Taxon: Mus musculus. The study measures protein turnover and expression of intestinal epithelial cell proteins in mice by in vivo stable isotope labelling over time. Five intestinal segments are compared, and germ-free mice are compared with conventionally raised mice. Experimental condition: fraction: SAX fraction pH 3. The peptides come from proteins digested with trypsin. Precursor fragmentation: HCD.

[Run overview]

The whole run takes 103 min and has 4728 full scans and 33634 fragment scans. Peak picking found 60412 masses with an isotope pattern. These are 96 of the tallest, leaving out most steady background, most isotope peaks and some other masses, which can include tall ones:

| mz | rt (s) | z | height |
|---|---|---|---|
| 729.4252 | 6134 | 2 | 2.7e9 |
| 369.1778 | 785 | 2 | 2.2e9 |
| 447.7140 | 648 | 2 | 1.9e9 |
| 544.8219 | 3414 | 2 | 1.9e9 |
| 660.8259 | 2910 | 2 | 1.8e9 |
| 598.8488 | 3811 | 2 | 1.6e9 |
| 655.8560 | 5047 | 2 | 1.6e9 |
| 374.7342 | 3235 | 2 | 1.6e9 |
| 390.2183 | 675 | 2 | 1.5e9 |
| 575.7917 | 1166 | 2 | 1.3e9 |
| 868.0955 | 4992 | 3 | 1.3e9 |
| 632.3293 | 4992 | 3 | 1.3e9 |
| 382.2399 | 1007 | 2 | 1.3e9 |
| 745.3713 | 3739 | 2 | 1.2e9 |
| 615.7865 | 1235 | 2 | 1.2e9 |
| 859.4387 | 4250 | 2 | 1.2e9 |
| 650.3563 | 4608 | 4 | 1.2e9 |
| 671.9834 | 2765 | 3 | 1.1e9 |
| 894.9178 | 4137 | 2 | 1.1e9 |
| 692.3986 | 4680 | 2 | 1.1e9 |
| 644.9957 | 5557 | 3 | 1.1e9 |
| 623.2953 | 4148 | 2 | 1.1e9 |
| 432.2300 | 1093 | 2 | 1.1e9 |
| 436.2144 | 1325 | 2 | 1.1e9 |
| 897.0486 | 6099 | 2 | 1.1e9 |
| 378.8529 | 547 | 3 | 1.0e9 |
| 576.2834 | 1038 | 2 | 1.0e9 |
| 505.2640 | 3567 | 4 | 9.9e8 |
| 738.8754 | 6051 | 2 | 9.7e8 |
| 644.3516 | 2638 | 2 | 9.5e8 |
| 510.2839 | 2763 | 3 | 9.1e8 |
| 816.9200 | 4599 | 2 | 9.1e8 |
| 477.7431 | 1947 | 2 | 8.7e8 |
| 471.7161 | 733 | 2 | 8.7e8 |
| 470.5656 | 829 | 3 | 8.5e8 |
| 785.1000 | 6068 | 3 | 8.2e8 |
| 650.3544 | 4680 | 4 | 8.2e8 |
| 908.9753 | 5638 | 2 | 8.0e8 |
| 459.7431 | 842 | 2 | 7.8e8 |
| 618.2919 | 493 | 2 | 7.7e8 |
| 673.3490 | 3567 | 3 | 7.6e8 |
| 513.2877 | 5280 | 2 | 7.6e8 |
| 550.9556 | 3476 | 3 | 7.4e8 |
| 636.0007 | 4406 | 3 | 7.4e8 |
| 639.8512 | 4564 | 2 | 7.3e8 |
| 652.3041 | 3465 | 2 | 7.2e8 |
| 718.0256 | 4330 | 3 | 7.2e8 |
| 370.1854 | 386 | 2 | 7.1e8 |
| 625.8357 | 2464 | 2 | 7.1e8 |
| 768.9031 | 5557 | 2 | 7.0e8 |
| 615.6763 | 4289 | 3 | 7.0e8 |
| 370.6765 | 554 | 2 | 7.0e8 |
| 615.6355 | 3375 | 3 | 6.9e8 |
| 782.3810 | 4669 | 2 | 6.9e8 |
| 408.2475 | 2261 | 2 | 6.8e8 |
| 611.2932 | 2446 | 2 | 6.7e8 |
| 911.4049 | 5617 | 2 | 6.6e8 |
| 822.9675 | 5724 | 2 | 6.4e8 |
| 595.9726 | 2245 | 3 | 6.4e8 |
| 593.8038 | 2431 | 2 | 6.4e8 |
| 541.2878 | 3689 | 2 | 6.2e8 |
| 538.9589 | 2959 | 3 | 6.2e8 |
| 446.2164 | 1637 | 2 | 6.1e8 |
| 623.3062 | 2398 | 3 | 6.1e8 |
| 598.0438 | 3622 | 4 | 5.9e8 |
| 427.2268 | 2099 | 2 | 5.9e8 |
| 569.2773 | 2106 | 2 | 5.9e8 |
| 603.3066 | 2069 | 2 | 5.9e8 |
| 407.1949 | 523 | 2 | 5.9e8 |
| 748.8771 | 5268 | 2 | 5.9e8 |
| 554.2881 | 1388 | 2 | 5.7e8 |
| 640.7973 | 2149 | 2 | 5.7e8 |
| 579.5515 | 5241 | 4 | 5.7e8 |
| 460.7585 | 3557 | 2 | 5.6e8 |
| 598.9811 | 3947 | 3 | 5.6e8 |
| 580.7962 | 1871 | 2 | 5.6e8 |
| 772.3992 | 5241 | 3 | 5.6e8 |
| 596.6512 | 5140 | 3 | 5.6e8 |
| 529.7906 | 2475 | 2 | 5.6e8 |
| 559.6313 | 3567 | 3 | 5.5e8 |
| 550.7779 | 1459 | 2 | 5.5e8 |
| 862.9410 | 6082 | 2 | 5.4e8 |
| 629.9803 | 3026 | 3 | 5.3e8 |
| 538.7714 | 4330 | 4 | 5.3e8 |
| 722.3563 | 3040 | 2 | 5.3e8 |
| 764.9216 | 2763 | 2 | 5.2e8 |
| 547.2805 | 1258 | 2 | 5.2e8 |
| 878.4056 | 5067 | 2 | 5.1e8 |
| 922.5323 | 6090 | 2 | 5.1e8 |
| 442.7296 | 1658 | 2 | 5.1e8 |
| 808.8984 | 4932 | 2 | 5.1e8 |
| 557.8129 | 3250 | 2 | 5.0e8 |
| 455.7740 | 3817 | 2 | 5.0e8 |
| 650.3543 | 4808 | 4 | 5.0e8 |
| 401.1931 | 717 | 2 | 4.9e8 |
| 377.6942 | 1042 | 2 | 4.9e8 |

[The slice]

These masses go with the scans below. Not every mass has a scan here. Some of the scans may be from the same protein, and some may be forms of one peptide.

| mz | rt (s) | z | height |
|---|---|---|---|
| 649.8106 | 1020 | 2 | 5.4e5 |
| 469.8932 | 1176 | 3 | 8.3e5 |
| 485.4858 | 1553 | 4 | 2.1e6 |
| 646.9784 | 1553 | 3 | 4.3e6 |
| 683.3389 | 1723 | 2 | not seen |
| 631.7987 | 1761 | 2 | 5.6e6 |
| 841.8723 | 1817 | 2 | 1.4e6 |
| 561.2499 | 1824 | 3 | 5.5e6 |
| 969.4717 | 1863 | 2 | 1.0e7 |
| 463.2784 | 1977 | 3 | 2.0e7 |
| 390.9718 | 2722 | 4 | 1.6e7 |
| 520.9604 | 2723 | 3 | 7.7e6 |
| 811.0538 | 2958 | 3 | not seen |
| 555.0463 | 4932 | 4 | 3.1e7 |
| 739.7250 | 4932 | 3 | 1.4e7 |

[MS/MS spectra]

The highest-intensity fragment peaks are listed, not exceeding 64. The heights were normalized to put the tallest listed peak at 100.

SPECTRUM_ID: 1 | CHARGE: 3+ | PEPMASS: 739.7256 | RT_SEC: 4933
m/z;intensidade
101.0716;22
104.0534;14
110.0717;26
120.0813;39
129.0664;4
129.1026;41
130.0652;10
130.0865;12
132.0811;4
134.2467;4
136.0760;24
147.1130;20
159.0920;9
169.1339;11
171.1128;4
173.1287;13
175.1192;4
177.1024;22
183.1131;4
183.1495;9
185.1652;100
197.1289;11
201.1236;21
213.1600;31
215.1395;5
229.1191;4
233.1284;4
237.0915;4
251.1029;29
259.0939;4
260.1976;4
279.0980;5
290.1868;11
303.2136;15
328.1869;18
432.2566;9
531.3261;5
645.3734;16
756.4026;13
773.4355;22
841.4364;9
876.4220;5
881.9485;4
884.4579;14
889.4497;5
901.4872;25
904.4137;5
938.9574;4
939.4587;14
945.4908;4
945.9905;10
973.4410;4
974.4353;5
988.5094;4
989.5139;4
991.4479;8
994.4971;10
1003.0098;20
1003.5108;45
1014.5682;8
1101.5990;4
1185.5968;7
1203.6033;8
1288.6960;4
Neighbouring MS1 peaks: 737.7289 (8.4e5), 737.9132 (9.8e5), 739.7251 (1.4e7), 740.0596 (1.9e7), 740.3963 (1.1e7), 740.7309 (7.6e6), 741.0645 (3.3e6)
Peak identities: 147.1130: y1; 303.2136: y2; 432.2566: y3; 531.3261: y4; 645.3734: y5; 773.4355: y6; 901.4872: y7; 1014.5682: y8; 1101.5990: y9; 945.4908: y15²⁺; 1003.0098: y16²⁺; 213.1600: b2; 328.1869: b3; 841.4364: b7; 988.5094: b8; 1203.6033: b10; 129.1026: y1-H2O; 130.0865: y1-NH3; 756.4026: y6-NH3; 884.4579: y7-NH3; 994.4971: y16-NH3²⁺; 1185.5968: b10-H2O; 185.1652: a2; 173.1287: int. SL-CO; 183.1131: int. SL-H2O; 201.1236: int. SL; 229.1191: int. DL; 101.0716: Q immonium; 120.0813: F immonium; 1003.5108: y16²⁺+i
Interpretation: LVDLERDFQSLQQNVERK, probability 99%

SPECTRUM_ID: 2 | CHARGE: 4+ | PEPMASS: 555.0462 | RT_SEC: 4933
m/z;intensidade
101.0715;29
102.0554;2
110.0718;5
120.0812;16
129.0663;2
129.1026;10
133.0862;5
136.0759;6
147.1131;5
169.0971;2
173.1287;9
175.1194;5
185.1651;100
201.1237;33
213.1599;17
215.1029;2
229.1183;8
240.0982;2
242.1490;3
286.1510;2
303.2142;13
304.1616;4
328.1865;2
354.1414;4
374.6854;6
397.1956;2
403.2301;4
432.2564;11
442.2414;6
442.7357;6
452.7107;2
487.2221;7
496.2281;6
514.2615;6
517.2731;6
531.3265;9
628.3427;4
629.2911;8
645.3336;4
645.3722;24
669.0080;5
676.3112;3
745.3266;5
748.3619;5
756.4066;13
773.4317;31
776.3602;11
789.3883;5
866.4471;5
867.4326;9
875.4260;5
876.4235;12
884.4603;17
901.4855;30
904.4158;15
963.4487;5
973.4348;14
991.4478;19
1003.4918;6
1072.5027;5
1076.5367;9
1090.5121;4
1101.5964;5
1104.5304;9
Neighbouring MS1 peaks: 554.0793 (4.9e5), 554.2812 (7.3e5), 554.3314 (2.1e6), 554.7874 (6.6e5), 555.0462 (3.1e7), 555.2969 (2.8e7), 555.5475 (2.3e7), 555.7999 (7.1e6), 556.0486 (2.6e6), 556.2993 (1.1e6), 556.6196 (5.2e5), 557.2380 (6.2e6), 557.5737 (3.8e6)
The same neutral mass as scan 1, at another charge and at about the same time. Recurring here: that scan's y1, y2, y3, y4, y5, y6, y7 and y9.
Peak identities: 147.1131: y1; 303.2142: y2; 432.2564: y3; 531.3265: y4; 645.3722: y5; 773.4317: y6; 901.4855: y7; 1101.5964: y9; 669.0080: y16³⁺; 213.1599: b2; 328.1865: b3; 129.1026: y1-H2O; 628.3427: y5-NH3; 756.4066: y6-NH3; 884.4603: y7-NH3; 442.2414: y7-H2O²⁺; 442.7357: y7-NH3²⁺; 185.1651: a2; 173.1287: int. SL-CO; 201.1237: int. SL; 215.1029: int. VD; 229.1183: int. DL; 242.1490: int. LQ; 286.1510: int. ER; 514.2615: int. DLER; 101.0715: Q immonium; 102.0554: E immonium; 120.0812: F immonium
Interpretation: LVDLERDFQSLQQNVERK, probability 99%

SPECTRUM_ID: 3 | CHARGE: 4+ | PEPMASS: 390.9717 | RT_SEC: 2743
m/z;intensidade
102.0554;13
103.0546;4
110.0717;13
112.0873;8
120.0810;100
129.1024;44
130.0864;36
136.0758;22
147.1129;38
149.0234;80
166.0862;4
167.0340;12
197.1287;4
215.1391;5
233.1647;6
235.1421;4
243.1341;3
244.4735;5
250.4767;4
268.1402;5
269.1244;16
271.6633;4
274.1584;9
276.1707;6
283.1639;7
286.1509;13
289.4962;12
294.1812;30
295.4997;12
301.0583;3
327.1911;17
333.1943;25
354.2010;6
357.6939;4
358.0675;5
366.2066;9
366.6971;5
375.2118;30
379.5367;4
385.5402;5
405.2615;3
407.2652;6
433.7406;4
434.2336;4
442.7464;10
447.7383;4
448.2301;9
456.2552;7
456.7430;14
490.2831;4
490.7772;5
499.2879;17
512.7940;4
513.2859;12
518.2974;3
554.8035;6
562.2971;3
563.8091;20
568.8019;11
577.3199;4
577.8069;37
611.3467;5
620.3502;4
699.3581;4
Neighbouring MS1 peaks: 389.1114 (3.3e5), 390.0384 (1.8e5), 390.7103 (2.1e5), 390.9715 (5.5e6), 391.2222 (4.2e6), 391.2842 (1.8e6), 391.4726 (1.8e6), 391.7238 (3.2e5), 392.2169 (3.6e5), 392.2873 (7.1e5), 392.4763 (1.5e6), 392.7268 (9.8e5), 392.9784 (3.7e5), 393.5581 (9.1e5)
Peak identities: 147.1129: y1; 294.1812: y2; 407.2652: y3; 286.1509: b2; 456.2552: b4; 375.2118: b6²⁺; 250.4767: b6³⁺; 456.7430: b7²⁺; 513.2859: b8²⁺; 577.8069: b9²⁺; 385.5402: b9³⁺; 129.1024: y1-H2O; 130.0864: y1-NH3; 276.1707: y2-H2O; 518.2974: y4-H2O; 268.1402: b2-H2O; 269.1244: b2-NH3; 366.2066: b6-H2O²⁺; 366.6971: b6-NH3²⁺; 447.7383: b7-H2O²⁺; 448.2301: b7-NH3²⁺; 568.8019: b9-H2O²⁺; 102.0554: a1; 215.1391: int. IE-CO; 243.1341: int. IE; 562.2971: int. RYIE; 110.0717: H immonium; 112.0873: R-NH3 immonium; 120.0810: F immonium; 136.0758: Y immonium
Interpretation: ERIGHRYIEIFK, probability 99%

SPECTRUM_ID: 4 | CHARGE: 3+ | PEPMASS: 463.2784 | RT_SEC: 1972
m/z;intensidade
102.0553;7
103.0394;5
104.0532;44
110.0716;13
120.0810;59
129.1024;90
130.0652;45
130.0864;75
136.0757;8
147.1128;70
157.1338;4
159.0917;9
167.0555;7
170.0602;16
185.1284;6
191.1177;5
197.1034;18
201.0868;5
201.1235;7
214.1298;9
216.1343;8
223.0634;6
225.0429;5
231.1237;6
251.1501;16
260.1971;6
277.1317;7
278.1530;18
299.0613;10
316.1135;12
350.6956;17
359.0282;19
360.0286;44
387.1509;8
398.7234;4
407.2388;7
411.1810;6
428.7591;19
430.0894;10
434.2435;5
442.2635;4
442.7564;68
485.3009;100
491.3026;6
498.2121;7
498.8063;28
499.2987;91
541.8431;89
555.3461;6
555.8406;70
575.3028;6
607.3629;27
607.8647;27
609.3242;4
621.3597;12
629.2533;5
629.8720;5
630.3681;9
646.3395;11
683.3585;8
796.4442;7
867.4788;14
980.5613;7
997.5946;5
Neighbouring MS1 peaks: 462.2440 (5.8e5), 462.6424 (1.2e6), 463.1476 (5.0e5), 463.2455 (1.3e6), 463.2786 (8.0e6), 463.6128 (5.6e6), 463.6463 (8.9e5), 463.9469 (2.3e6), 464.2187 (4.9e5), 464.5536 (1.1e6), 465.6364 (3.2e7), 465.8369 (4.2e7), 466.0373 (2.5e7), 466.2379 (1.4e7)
Peak identities: 147.1128: y1; 278.1530: y2; 214.1298: b2; 350.6956: b7²⁺; 407.2388: b8²⁺; 442.7564: b9²⁺; 997.5946: b10; 499.2987: b10²⁺; 555.8406: b11²⁺; 621.3597: b12²⁺; 129.1024: y1-H2O; 130.0864: y1-NH3; 197.1034: b2-NH3; 683.3585: b7-NH3; 796.4442: b8-NH3; 398.7234: b8-NH3²⁺; 867.4788: b9-NH3; 434.2435: b9-NH3²⁺; 980.5613: b10-NH3; 157.1338: int. LA-CO; 185.1284: int. LA; 104.0532: M immonium
Interpretation: GRVSGSRLAILMK, probability 99%
Probable second peptide in the scan: LHC(+57.02)SMLAEDAIK, 3+, precursor 463.23. Ions: 251.1501: b2; 260.1971: y2; 411.1810: b3; 498.2121: b4; 575.3028: y5; 629.2533: b5; 646.3395: y6

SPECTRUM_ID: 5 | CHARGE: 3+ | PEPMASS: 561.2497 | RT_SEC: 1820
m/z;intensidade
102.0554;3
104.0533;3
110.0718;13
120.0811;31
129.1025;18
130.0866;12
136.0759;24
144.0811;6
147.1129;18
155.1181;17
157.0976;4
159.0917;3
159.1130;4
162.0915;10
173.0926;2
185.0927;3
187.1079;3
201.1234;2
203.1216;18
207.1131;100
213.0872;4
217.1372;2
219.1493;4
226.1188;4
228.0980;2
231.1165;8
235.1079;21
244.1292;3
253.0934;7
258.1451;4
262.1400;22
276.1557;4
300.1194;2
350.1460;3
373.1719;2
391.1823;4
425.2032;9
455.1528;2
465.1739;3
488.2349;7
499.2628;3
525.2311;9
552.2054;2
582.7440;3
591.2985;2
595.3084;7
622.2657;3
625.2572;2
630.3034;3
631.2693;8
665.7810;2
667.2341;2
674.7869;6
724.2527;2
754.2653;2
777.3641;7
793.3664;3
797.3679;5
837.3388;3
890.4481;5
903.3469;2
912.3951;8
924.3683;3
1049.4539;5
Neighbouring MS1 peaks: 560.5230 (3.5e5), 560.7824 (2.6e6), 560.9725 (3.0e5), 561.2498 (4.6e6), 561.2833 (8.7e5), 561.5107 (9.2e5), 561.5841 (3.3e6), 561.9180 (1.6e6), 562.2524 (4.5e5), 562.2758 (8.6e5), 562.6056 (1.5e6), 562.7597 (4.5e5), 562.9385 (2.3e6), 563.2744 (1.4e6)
Peak identities: 147.1129: y1; 262.1400: y2; 425.2032: y3; 595.3084: y5; 797.3679: y7; 912.3951: y8; 1049.4539: y9; 525.2311: y9²⁺; 582.7440: y10²⁺; 631.2693: y11²⁺; 674.7869: y12²⁺; 235.1079: b2; 129.1025: y1-H2O; 130.0866: y1-NH3; 244.1292: y2-H2O; 622.2657: y11-H2O²⁺; 665.7810: y12-H2O²⁺; 207.1131: a2; 157.0976: int. SP-CO; 159.1130: int. VS-CO; 185.0927: int. SP; 187.1079: int. VS; 213.0872: int. PD; 253.0934: int. DH; 300.1194: int. SPD; 350.1460: int. PDH; 373.1719: int. SDGL; 455.1528: int. DHDS; 465.1739: int. PDHD; 552.2054: int. PDHDS; 667.2341: int. PDHDSD; 110.0718: H immonium; 120.0811: F immonium; 136.0759: Y immonium
Interpretation: SFVSPDHDSDGLYDK, probability 99%
Probable second peptide in the scan: VMIGESIDEK, 2+, precursor 560.78. Ions: 231.1165: b2; 276.1557: y2; 391.1823: y3; 591.2985: y5; 777.3641: y7; 890.4481: y8

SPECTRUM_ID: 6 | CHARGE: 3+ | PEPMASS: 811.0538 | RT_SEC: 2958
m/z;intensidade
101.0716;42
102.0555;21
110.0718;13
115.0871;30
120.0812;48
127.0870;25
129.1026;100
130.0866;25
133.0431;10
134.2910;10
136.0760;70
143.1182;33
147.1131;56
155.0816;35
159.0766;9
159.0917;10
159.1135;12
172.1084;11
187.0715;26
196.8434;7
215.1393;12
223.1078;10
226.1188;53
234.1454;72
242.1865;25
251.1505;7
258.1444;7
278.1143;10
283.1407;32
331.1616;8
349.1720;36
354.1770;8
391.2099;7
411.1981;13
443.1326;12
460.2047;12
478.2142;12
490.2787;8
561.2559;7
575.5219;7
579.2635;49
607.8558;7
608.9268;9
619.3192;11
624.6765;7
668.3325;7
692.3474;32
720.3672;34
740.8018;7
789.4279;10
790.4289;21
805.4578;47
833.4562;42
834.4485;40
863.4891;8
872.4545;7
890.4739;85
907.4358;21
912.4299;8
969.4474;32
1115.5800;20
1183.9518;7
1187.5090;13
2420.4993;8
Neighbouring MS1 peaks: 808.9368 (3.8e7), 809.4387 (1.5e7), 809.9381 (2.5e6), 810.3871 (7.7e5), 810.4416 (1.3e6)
Peak identities: 147.1131: y1; 234.1454: y2; 349.1720: y3; 478.2142: y4; 579.2635: y5; 692.3474: y6; 912.4299: y8; 969.4474: y9; 490.2787: b4; 619.3192: b5; 720.3672: b6; 833.4562: b7; 890.4739: b8; 1115.5800: b10; 129.1026: y1-H2O; 130.0866: y1-NH3; 331.1616: y3-H2O; 460.2047: y4-H2O; 561.2559: y5-H2O; 872.4545: b8-H2O; 159.1135: a2; 805.4578: a7; 127.0870: int. GP-CO; 155.0816: int. GP; 215.1393: int. TI; 226.1188: int. PQ; 278.1143: int. GGY; 283.1407: int. GPQ; 354.1770: int. PQQ; 391.2099: int. SFR; 411.1981: int. GPQQ; 101.0716: Q immonium; 102.0555: E immonium; 120.0812: F immonium; 133.0431: C(cam) immonium; 136.0760: Y immonium
Interpretation: VSFRETIGPQQGC(+57.02)GGYLTEDSK as its M+2 isotope, probability 99%

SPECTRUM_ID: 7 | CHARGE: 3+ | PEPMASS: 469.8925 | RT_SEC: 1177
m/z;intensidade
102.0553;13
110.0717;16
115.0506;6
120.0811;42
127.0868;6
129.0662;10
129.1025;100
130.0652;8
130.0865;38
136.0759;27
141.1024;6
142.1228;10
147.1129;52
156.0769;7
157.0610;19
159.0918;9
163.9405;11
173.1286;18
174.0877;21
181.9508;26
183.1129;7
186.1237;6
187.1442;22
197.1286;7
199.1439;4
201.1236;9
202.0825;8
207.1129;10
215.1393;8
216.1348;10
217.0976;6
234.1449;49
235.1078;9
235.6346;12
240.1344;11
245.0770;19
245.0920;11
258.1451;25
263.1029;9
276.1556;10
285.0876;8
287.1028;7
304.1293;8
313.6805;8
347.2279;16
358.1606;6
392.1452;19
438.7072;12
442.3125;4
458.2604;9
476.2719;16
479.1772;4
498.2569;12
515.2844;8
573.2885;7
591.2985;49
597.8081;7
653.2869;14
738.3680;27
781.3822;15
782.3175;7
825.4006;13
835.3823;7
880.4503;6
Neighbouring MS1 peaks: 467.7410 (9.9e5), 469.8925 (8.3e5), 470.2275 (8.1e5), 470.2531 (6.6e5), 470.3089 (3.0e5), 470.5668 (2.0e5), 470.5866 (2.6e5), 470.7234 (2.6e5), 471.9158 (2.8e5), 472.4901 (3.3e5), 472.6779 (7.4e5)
Peak identities: 147.1129: y1; 276.1556: y2; 782.3175: y6; 498.2569: b3; 313.6805: b4²⁺; 129.1025: y1-H2O; 130.0865: y1-NH3; 258.1451: y2-H2O; 392.1452: int. FDE; 102.0553: E immonium; 110.0717: H immonium; 120.0811: F immonium
Interpretation: RFH(+57.02)KFDEDEK, probability 25%; (+57.02)-RFHKFDEDEK, probability 15%; other, probability 60%

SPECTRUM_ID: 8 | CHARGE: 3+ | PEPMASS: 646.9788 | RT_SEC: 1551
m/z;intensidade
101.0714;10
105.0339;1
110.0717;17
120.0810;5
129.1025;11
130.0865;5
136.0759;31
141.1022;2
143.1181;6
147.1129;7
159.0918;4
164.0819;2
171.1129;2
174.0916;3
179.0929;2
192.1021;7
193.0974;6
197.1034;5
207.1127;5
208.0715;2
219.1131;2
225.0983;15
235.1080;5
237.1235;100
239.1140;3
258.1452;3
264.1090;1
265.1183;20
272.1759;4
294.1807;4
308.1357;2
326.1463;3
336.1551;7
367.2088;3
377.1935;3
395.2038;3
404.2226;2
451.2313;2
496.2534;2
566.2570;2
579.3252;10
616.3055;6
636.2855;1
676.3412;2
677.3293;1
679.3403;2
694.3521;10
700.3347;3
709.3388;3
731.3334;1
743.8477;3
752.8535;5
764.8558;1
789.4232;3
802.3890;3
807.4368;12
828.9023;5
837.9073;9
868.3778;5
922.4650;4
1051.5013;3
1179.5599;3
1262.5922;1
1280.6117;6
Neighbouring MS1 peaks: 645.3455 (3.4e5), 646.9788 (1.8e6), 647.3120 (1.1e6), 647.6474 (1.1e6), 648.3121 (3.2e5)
Peak identities: 147.1129: y1; 294.1807: y2; 579.3252: y4; 694.3521: y5; 807.4368: y6; 404.2226: y6²⁺; 922.4650: y7; 1051.5013: y8; 1179.5599: y9; 1280.6117: y10; 709.3388: y11²⁺; 752.8535: y12²⁺; 802.3890: y13²⁺; 837.9073: y14²⁺; 265.1183: b2; 336.1551: b3; 129.1025: y1-H2O; 130.0865: y1-NH3; 676.3412: y5-H2O; 677.3293: y5-NH3; 789.4232: y6-H2O; 1262.5922: y10-H2O; 700.3347: y11-H2O²⁺; 743.8477: y12-H2O²⁺; 828.9023: y14-H2O²⁺; 237.1235: a2; 143.1181: int. AV-CO; 171.1129: int. AV; 197.1034: int. SH-CO; 207.1127: int. YA-CO; 225.0983: int. SH; 235.1080: int. YA; 239.1140: int. HT; 258.1452: int. AVS; 308.1357: int. SHT-H2O; 326.1463: int. SHT; 395.2038: int. AVSH; 101.0714: Q immonium; 110.0717: H immonium; 120.0810: F immonium; 136.0759: Y immonium
Interpretation: TYAVSHTQEDLN(+0.98)REFK, probability 99%

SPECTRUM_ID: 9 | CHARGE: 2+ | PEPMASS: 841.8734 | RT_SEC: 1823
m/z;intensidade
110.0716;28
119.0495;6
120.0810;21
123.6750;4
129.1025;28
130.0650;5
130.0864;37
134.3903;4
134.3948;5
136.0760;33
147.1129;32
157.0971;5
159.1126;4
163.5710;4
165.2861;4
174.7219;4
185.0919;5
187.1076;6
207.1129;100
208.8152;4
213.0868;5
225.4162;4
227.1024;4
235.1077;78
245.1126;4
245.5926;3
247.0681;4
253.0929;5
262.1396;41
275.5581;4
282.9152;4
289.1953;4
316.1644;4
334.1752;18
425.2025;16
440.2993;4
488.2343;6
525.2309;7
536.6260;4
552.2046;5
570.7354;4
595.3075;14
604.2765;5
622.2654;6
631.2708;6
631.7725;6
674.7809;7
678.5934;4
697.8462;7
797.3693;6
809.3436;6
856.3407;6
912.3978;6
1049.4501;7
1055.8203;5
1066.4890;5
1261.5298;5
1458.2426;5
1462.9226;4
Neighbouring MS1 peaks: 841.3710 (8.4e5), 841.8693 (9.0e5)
Peak identities: 147.1129: y1; 262.1396: y2; 425.2025: y3; 595.3075: y5; 797.3693: y7; 912.3978: y8; 1049.4501: y9; 525.2309: y9²⁺; 1261.5298: y11; 631.2708: y11²⁺; 674.7809: y12²⁺; 235.1077: b2; 334.1752: b3; 129.1025: y1-H2O; 130.0864: y1-NH3; 245.1126: y2-NH3; 622.2654: y11-H2O²⁺; 316.1644: b3-H2O; 207.1129: a2; 157.0971: int. SP-CO; 159.1126: int. VS-CO; 185.0919: int. SP; 187.1076: int. VS; 213.0868: int. PD; 253.0929: int. DH; 552.2046: int. PDHDS; 110.0716: H immonium; 120.0810: F immonium; 136.0760: Y immonium; 631.7725: y11²⁺+i
Interpretation: SFVSPDHDSDGLYDK as its M+1 isotope, probability 99%

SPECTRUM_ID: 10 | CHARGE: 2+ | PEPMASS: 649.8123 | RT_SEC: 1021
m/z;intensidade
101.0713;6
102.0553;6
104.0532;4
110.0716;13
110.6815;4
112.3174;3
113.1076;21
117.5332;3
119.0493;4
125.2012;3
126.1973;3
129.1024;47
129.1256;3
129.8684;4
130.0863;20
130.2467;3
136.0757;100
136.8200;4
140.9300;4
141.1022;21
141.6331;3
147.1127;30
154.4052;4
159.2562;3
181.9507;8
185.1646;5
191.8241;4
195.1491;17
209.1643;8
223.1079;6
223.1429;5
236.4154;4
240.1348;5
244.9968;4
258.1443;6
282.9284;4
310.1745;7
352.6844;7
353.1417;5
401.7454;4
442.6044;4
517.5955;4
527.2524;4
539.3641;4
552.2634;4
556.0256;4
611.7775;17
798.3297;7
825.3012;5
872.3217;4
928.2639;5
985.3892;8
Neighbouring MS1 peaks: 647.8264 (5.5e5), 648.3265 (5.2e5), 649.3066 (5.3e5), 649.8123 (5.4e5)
Peak identities: nothing assigned
Interpretation: none found

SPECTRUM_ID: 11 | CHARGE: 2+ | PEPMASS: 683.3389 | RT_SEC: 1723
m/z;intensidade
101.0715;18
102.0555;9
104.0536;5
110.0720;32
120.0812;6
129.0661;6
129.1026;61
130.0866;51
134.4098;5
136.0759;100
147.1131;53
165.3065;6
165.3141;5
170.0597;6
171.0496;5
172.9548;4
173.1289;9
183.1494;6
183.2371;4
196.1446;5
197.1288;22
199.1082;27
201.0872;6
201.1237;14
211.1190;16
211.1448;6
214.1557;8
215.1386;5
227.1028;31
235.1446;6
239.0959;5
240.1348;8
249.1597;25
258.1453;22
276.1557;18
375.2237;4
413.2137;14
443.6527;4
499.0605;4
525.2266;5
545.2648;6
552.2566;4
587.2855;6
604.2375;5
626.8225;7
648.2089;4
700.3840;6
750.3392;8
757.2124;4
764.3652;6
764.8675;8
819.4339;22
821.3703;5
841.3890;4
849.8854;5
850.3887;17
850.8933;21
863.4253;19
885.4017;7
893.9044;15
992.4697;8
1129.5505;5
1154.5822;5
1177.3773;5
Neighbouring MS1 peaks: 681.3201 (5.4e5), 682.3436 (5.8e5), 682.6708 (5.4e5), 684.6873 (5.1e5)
Peak identities: 147.1131: y1; 276.1557: y2; 413.2137: y3; 750.3392: y6; 863.4253: y7; 992.4697: y8; 545.2648: y9²⁺; 129.1026: y1-H2O; 130.0866: y1-NH3; 258.1453: y2-H2O; 249.1597: a2; 173.1289: int. LS-CO; 199.1082: int. PE-CO; 201.1237: int. LS; 227.1028: int. PE; 102.0555: E immonium; 110.0720: H immonium; 136.0759: Y immonium
Interpretation: LYPELSSYHEK, probability 99%

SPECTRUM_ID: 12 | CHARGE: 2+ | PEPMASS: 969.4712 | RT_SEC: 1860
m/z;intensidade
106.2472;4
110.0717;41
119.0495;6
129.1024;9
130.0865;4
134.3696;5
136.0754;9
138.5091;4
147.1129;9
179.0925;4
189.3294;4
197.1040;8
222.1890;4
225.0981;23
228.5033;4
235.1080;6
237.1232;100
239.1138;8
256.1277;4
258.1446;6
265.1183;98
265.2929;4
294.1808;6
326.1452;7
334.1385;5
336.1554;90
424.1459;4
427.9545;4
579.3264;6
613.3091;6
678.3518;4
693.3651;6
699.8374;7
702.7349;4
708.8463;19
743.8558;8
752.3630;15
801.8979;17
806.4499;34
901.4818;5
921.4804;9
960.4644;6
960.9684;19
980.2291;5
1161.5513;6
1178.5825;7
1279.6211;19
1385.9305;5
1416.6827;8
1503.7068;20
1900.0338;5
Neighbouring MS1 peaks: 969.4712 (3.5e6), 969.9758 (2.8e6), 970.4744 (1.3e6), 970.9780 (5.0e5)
Compared with scan 8, the neutral mass is about 0.99 Da lighter. Shared peaks include that scan's b2, b3, y1, y2 and y4. Shifted by that mass: that scan's y5 to 693.3651, y6 to 806.4499, y7 to 921.4804, y9 to 1178.5825, y10 to 1279.6211.
Peak identities: 147.1129: y1; 294.1808: y2; 579.3264: y4; 693.3651: y5; 806.4499: y6; 921.4804: y7; 1178.5825: y9; 1279.6211: y10; 1416.6827: y11; 708.8463: y11²⁺; 1503.7068: y12; 752.3630: y12²⁺; 801.8979: y13²⁺; 265.1183: b2; 336.1554: b3; 129.1024: y1-H2O; 130.0865: y1-NH3; 1161.5513: y9-NH3; 699.8374: y11-H2O²⁺; 743.8558: y12-NH3²⁺; 237.1232: a2; 960.4644: precursor-H2O²⁺; 960.9684: precursor-NH3²⁺; 197.1040: int. SH-CO; 225.0981: int. SH; 235.1080: int. YA; 239.1138: int. HT; 258.1446: int. AVS; 326.1452: int. SHT; 110.0717: H immonium; 136.0754: Y immonium
Interpretation: TYAVSHTQEDLNREFK, probability 99%

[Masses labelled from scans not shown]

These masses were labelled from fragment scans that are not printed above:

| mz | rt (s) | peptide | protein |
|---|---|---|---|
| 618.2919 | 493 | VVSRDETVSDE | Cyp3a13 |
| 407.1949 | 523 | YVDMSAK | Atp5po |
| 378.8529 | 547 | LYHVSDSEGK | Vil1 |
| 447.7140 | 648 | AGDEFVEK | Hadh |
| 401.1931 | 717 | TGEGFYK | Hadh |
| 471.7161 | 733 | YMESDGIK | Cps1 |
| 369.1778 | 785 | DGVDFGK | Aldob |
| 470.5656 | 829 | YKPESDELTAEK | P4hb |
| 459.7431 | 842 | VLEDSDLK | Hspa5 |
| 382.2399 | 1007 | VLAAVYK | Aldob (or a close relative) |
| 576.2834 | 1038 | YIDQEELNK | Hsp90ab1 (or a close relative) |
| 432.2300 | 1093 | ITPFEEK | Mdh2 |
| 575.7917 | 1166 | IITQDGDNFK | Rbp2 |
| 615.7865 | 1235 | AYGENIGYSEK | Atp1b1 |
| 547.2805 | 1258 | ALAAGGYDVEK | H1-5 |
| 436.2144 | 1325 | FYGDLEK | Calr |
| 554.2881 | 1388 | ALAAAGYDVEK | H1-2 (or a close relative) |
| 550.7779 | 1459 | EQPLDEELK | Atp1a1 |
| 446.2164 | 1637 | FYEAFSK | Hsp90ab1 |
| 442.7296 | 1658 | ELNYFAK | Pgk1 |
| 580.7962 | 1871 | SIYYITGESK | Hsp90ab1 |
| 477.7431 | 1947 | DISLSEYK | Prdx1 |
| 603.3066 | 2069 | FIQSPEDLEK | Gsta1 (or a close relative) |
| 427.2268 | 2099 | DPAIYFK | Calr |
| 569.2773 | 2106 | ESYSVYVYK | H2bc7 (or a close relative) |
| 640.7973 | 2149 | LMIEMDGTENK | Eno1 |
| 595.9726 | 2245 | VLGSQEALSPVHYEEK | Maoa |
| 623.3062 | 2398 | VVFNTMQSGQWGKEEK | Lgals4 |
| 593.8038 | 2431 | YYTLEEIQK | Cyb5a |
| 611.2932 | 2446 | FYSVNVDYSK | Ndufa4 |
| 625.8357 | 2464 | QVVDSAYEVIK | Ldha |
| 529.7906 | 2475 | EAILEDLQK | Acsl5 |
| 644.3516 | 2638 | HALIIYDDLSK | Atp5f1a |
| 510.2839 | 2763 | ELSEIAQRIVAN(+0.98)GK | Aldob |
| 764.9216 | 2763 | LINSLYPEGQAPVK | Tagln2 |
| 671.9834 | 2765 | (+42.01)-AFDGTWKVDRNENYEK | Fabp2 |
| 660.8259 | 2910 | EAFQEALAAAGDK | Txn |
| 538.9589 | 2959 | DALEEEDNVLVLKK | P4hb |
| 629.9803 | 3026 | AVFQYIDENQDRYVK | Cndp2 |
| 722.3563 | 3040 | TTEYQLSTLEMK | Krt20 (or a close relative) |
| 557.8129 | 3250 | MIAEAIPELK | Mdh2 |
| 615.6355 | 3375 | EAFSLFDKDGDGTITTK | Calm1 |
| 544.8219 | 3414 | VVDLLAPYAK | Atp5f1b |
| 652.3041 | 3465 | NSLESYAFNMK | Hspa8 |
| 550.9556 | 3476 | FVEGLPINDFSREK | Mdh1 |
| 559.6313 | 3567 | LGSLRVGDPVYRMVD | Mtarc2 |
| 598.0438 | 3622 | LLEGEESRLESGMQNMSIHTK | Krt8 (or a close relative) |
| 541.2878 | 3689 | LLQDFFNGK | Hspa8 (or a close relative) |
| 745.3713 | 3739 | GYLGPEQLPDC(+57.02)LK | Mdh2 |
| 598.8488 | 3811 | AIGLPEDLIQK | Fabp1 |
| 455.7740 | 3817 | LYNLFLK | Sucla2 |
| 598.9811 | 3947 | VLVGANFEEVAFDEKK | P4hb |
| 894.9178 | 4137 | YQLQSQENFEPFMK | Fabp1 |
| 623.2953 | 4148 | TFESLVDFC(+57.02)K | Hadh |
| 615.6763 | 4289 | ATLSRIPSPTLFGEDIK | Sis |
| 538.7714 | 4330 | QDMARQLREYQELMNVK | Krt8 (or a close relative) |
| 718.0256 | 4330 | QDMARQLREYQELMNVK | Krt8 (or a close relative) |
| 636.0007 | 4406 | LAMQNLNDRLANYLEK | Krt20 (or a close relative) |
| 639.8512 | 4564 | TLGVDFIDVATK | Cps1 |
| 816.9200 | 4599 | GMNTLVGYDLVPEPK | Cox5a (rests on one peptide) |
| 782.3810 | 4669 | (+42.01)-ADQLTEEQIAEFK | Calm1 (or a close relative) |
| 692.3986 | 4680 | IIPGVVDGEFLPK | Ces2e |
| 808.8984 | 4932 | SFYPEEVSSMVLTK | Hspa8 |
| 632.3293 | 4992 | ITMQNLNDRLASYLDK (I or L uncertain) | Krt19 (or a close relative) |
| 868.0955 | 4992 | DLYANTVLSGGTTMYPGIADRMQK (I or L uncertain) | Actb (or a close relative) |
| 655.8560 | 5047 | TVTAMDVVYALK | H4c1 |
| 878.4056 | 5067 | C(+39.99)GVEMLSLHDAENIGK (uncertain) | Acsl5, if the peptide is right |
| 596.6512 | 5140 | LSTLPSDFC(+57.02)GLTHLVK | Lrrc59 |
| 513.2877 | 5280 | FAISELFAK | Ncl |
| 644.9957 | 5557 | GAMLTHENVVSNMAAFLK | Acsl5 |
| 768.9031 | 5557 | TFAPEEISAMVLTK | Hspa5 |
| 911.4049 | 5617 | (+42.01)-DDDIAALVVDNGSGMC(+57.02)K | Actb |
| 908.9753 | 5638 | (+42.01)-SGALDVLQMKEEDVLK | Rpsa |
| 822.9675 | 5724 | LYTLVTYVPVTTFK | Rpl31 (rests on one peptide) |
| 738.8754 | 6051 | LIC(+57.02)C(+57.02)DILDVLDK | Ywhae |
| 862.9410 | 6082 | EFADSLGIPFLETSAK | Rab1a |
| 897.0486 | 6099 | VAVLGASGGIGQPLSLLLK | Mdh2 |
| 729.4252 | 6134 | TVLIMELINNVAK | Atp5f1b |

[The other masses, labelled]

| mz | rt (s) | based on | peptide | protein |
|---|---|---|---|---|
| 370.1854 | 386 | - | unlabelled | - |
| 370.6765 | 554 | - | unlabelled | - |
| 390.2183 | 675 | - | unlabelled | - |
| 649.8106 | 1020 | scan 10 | unlabelled | - |
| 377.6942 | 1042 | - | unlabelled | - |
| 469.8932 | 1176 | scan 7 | RFH(+57.02)KFDEDEK (only a guess) | Gpd2, if the peptide is right |
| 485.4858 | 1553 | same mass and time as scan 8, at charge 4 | TYAVSHTQEDLN(+0.98)REFK | Ugt1a7 |
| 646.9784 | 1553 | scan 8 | TYAVSHTQEDLN(+0.98)REFK | Ugt1a7 |
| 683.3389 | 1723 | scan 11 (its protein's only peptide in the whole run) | LYPELSSYHEK | Sh3yl1 (rests on one peptide) |
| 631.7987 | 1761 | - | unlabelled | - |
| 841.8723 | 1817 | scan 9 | SFVSPDHDSDGLYDK as its M+1 isotope | Cubn |
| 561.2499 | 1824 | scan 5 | SFVSPDHDSDGLYDK | Cubn |
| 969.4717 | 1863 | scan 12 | TYAVSHTQEDLNREFK | Ugt1a7 |
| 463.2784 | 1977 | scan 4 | GRVSGSRLAILMK | Gpd2 |
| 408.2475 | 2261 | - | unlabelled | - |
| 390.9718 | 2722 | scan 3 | ERIGHRYIEIFK | Hnrnph1 (or a close relative) |
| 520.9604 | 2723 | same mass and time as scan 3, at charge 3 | ERIGHRYIEIFK | Hnrnph1 (or a close relative) |
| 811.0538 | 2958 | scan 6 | VSFRETIGPQQGC(+57.02)GGYLTEDSK as its M+2 isotope | Cubn |
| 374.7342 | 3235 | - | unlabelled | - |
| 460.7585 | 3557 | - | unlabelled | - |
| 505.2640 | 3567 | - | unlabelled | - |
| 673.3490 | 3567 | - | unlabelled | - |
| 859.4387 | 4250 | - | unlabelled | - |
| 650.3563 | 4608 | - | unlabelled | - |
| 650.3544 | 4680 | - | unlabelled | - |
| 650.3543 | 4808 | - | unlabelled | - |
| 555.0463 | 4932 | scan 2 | LVDLERDFQSLQQNVERK | Cubn |
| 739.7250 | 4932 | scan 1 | LVDLERDFQSLQQNVERK | Cubn |
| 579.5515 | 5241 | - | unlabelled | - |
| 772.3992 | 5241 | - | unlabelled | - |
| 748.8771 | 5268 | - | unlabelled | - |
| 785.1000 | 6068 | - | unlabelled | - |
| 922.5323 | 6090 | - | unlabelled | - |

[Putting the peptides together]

- Scans 1, 2, 5, 6 and 9: 3 peptides of Cubilin (Cubn, Q9JLB4). These scans cover residues 114-131 and 3145-3181 of its 3623 residues.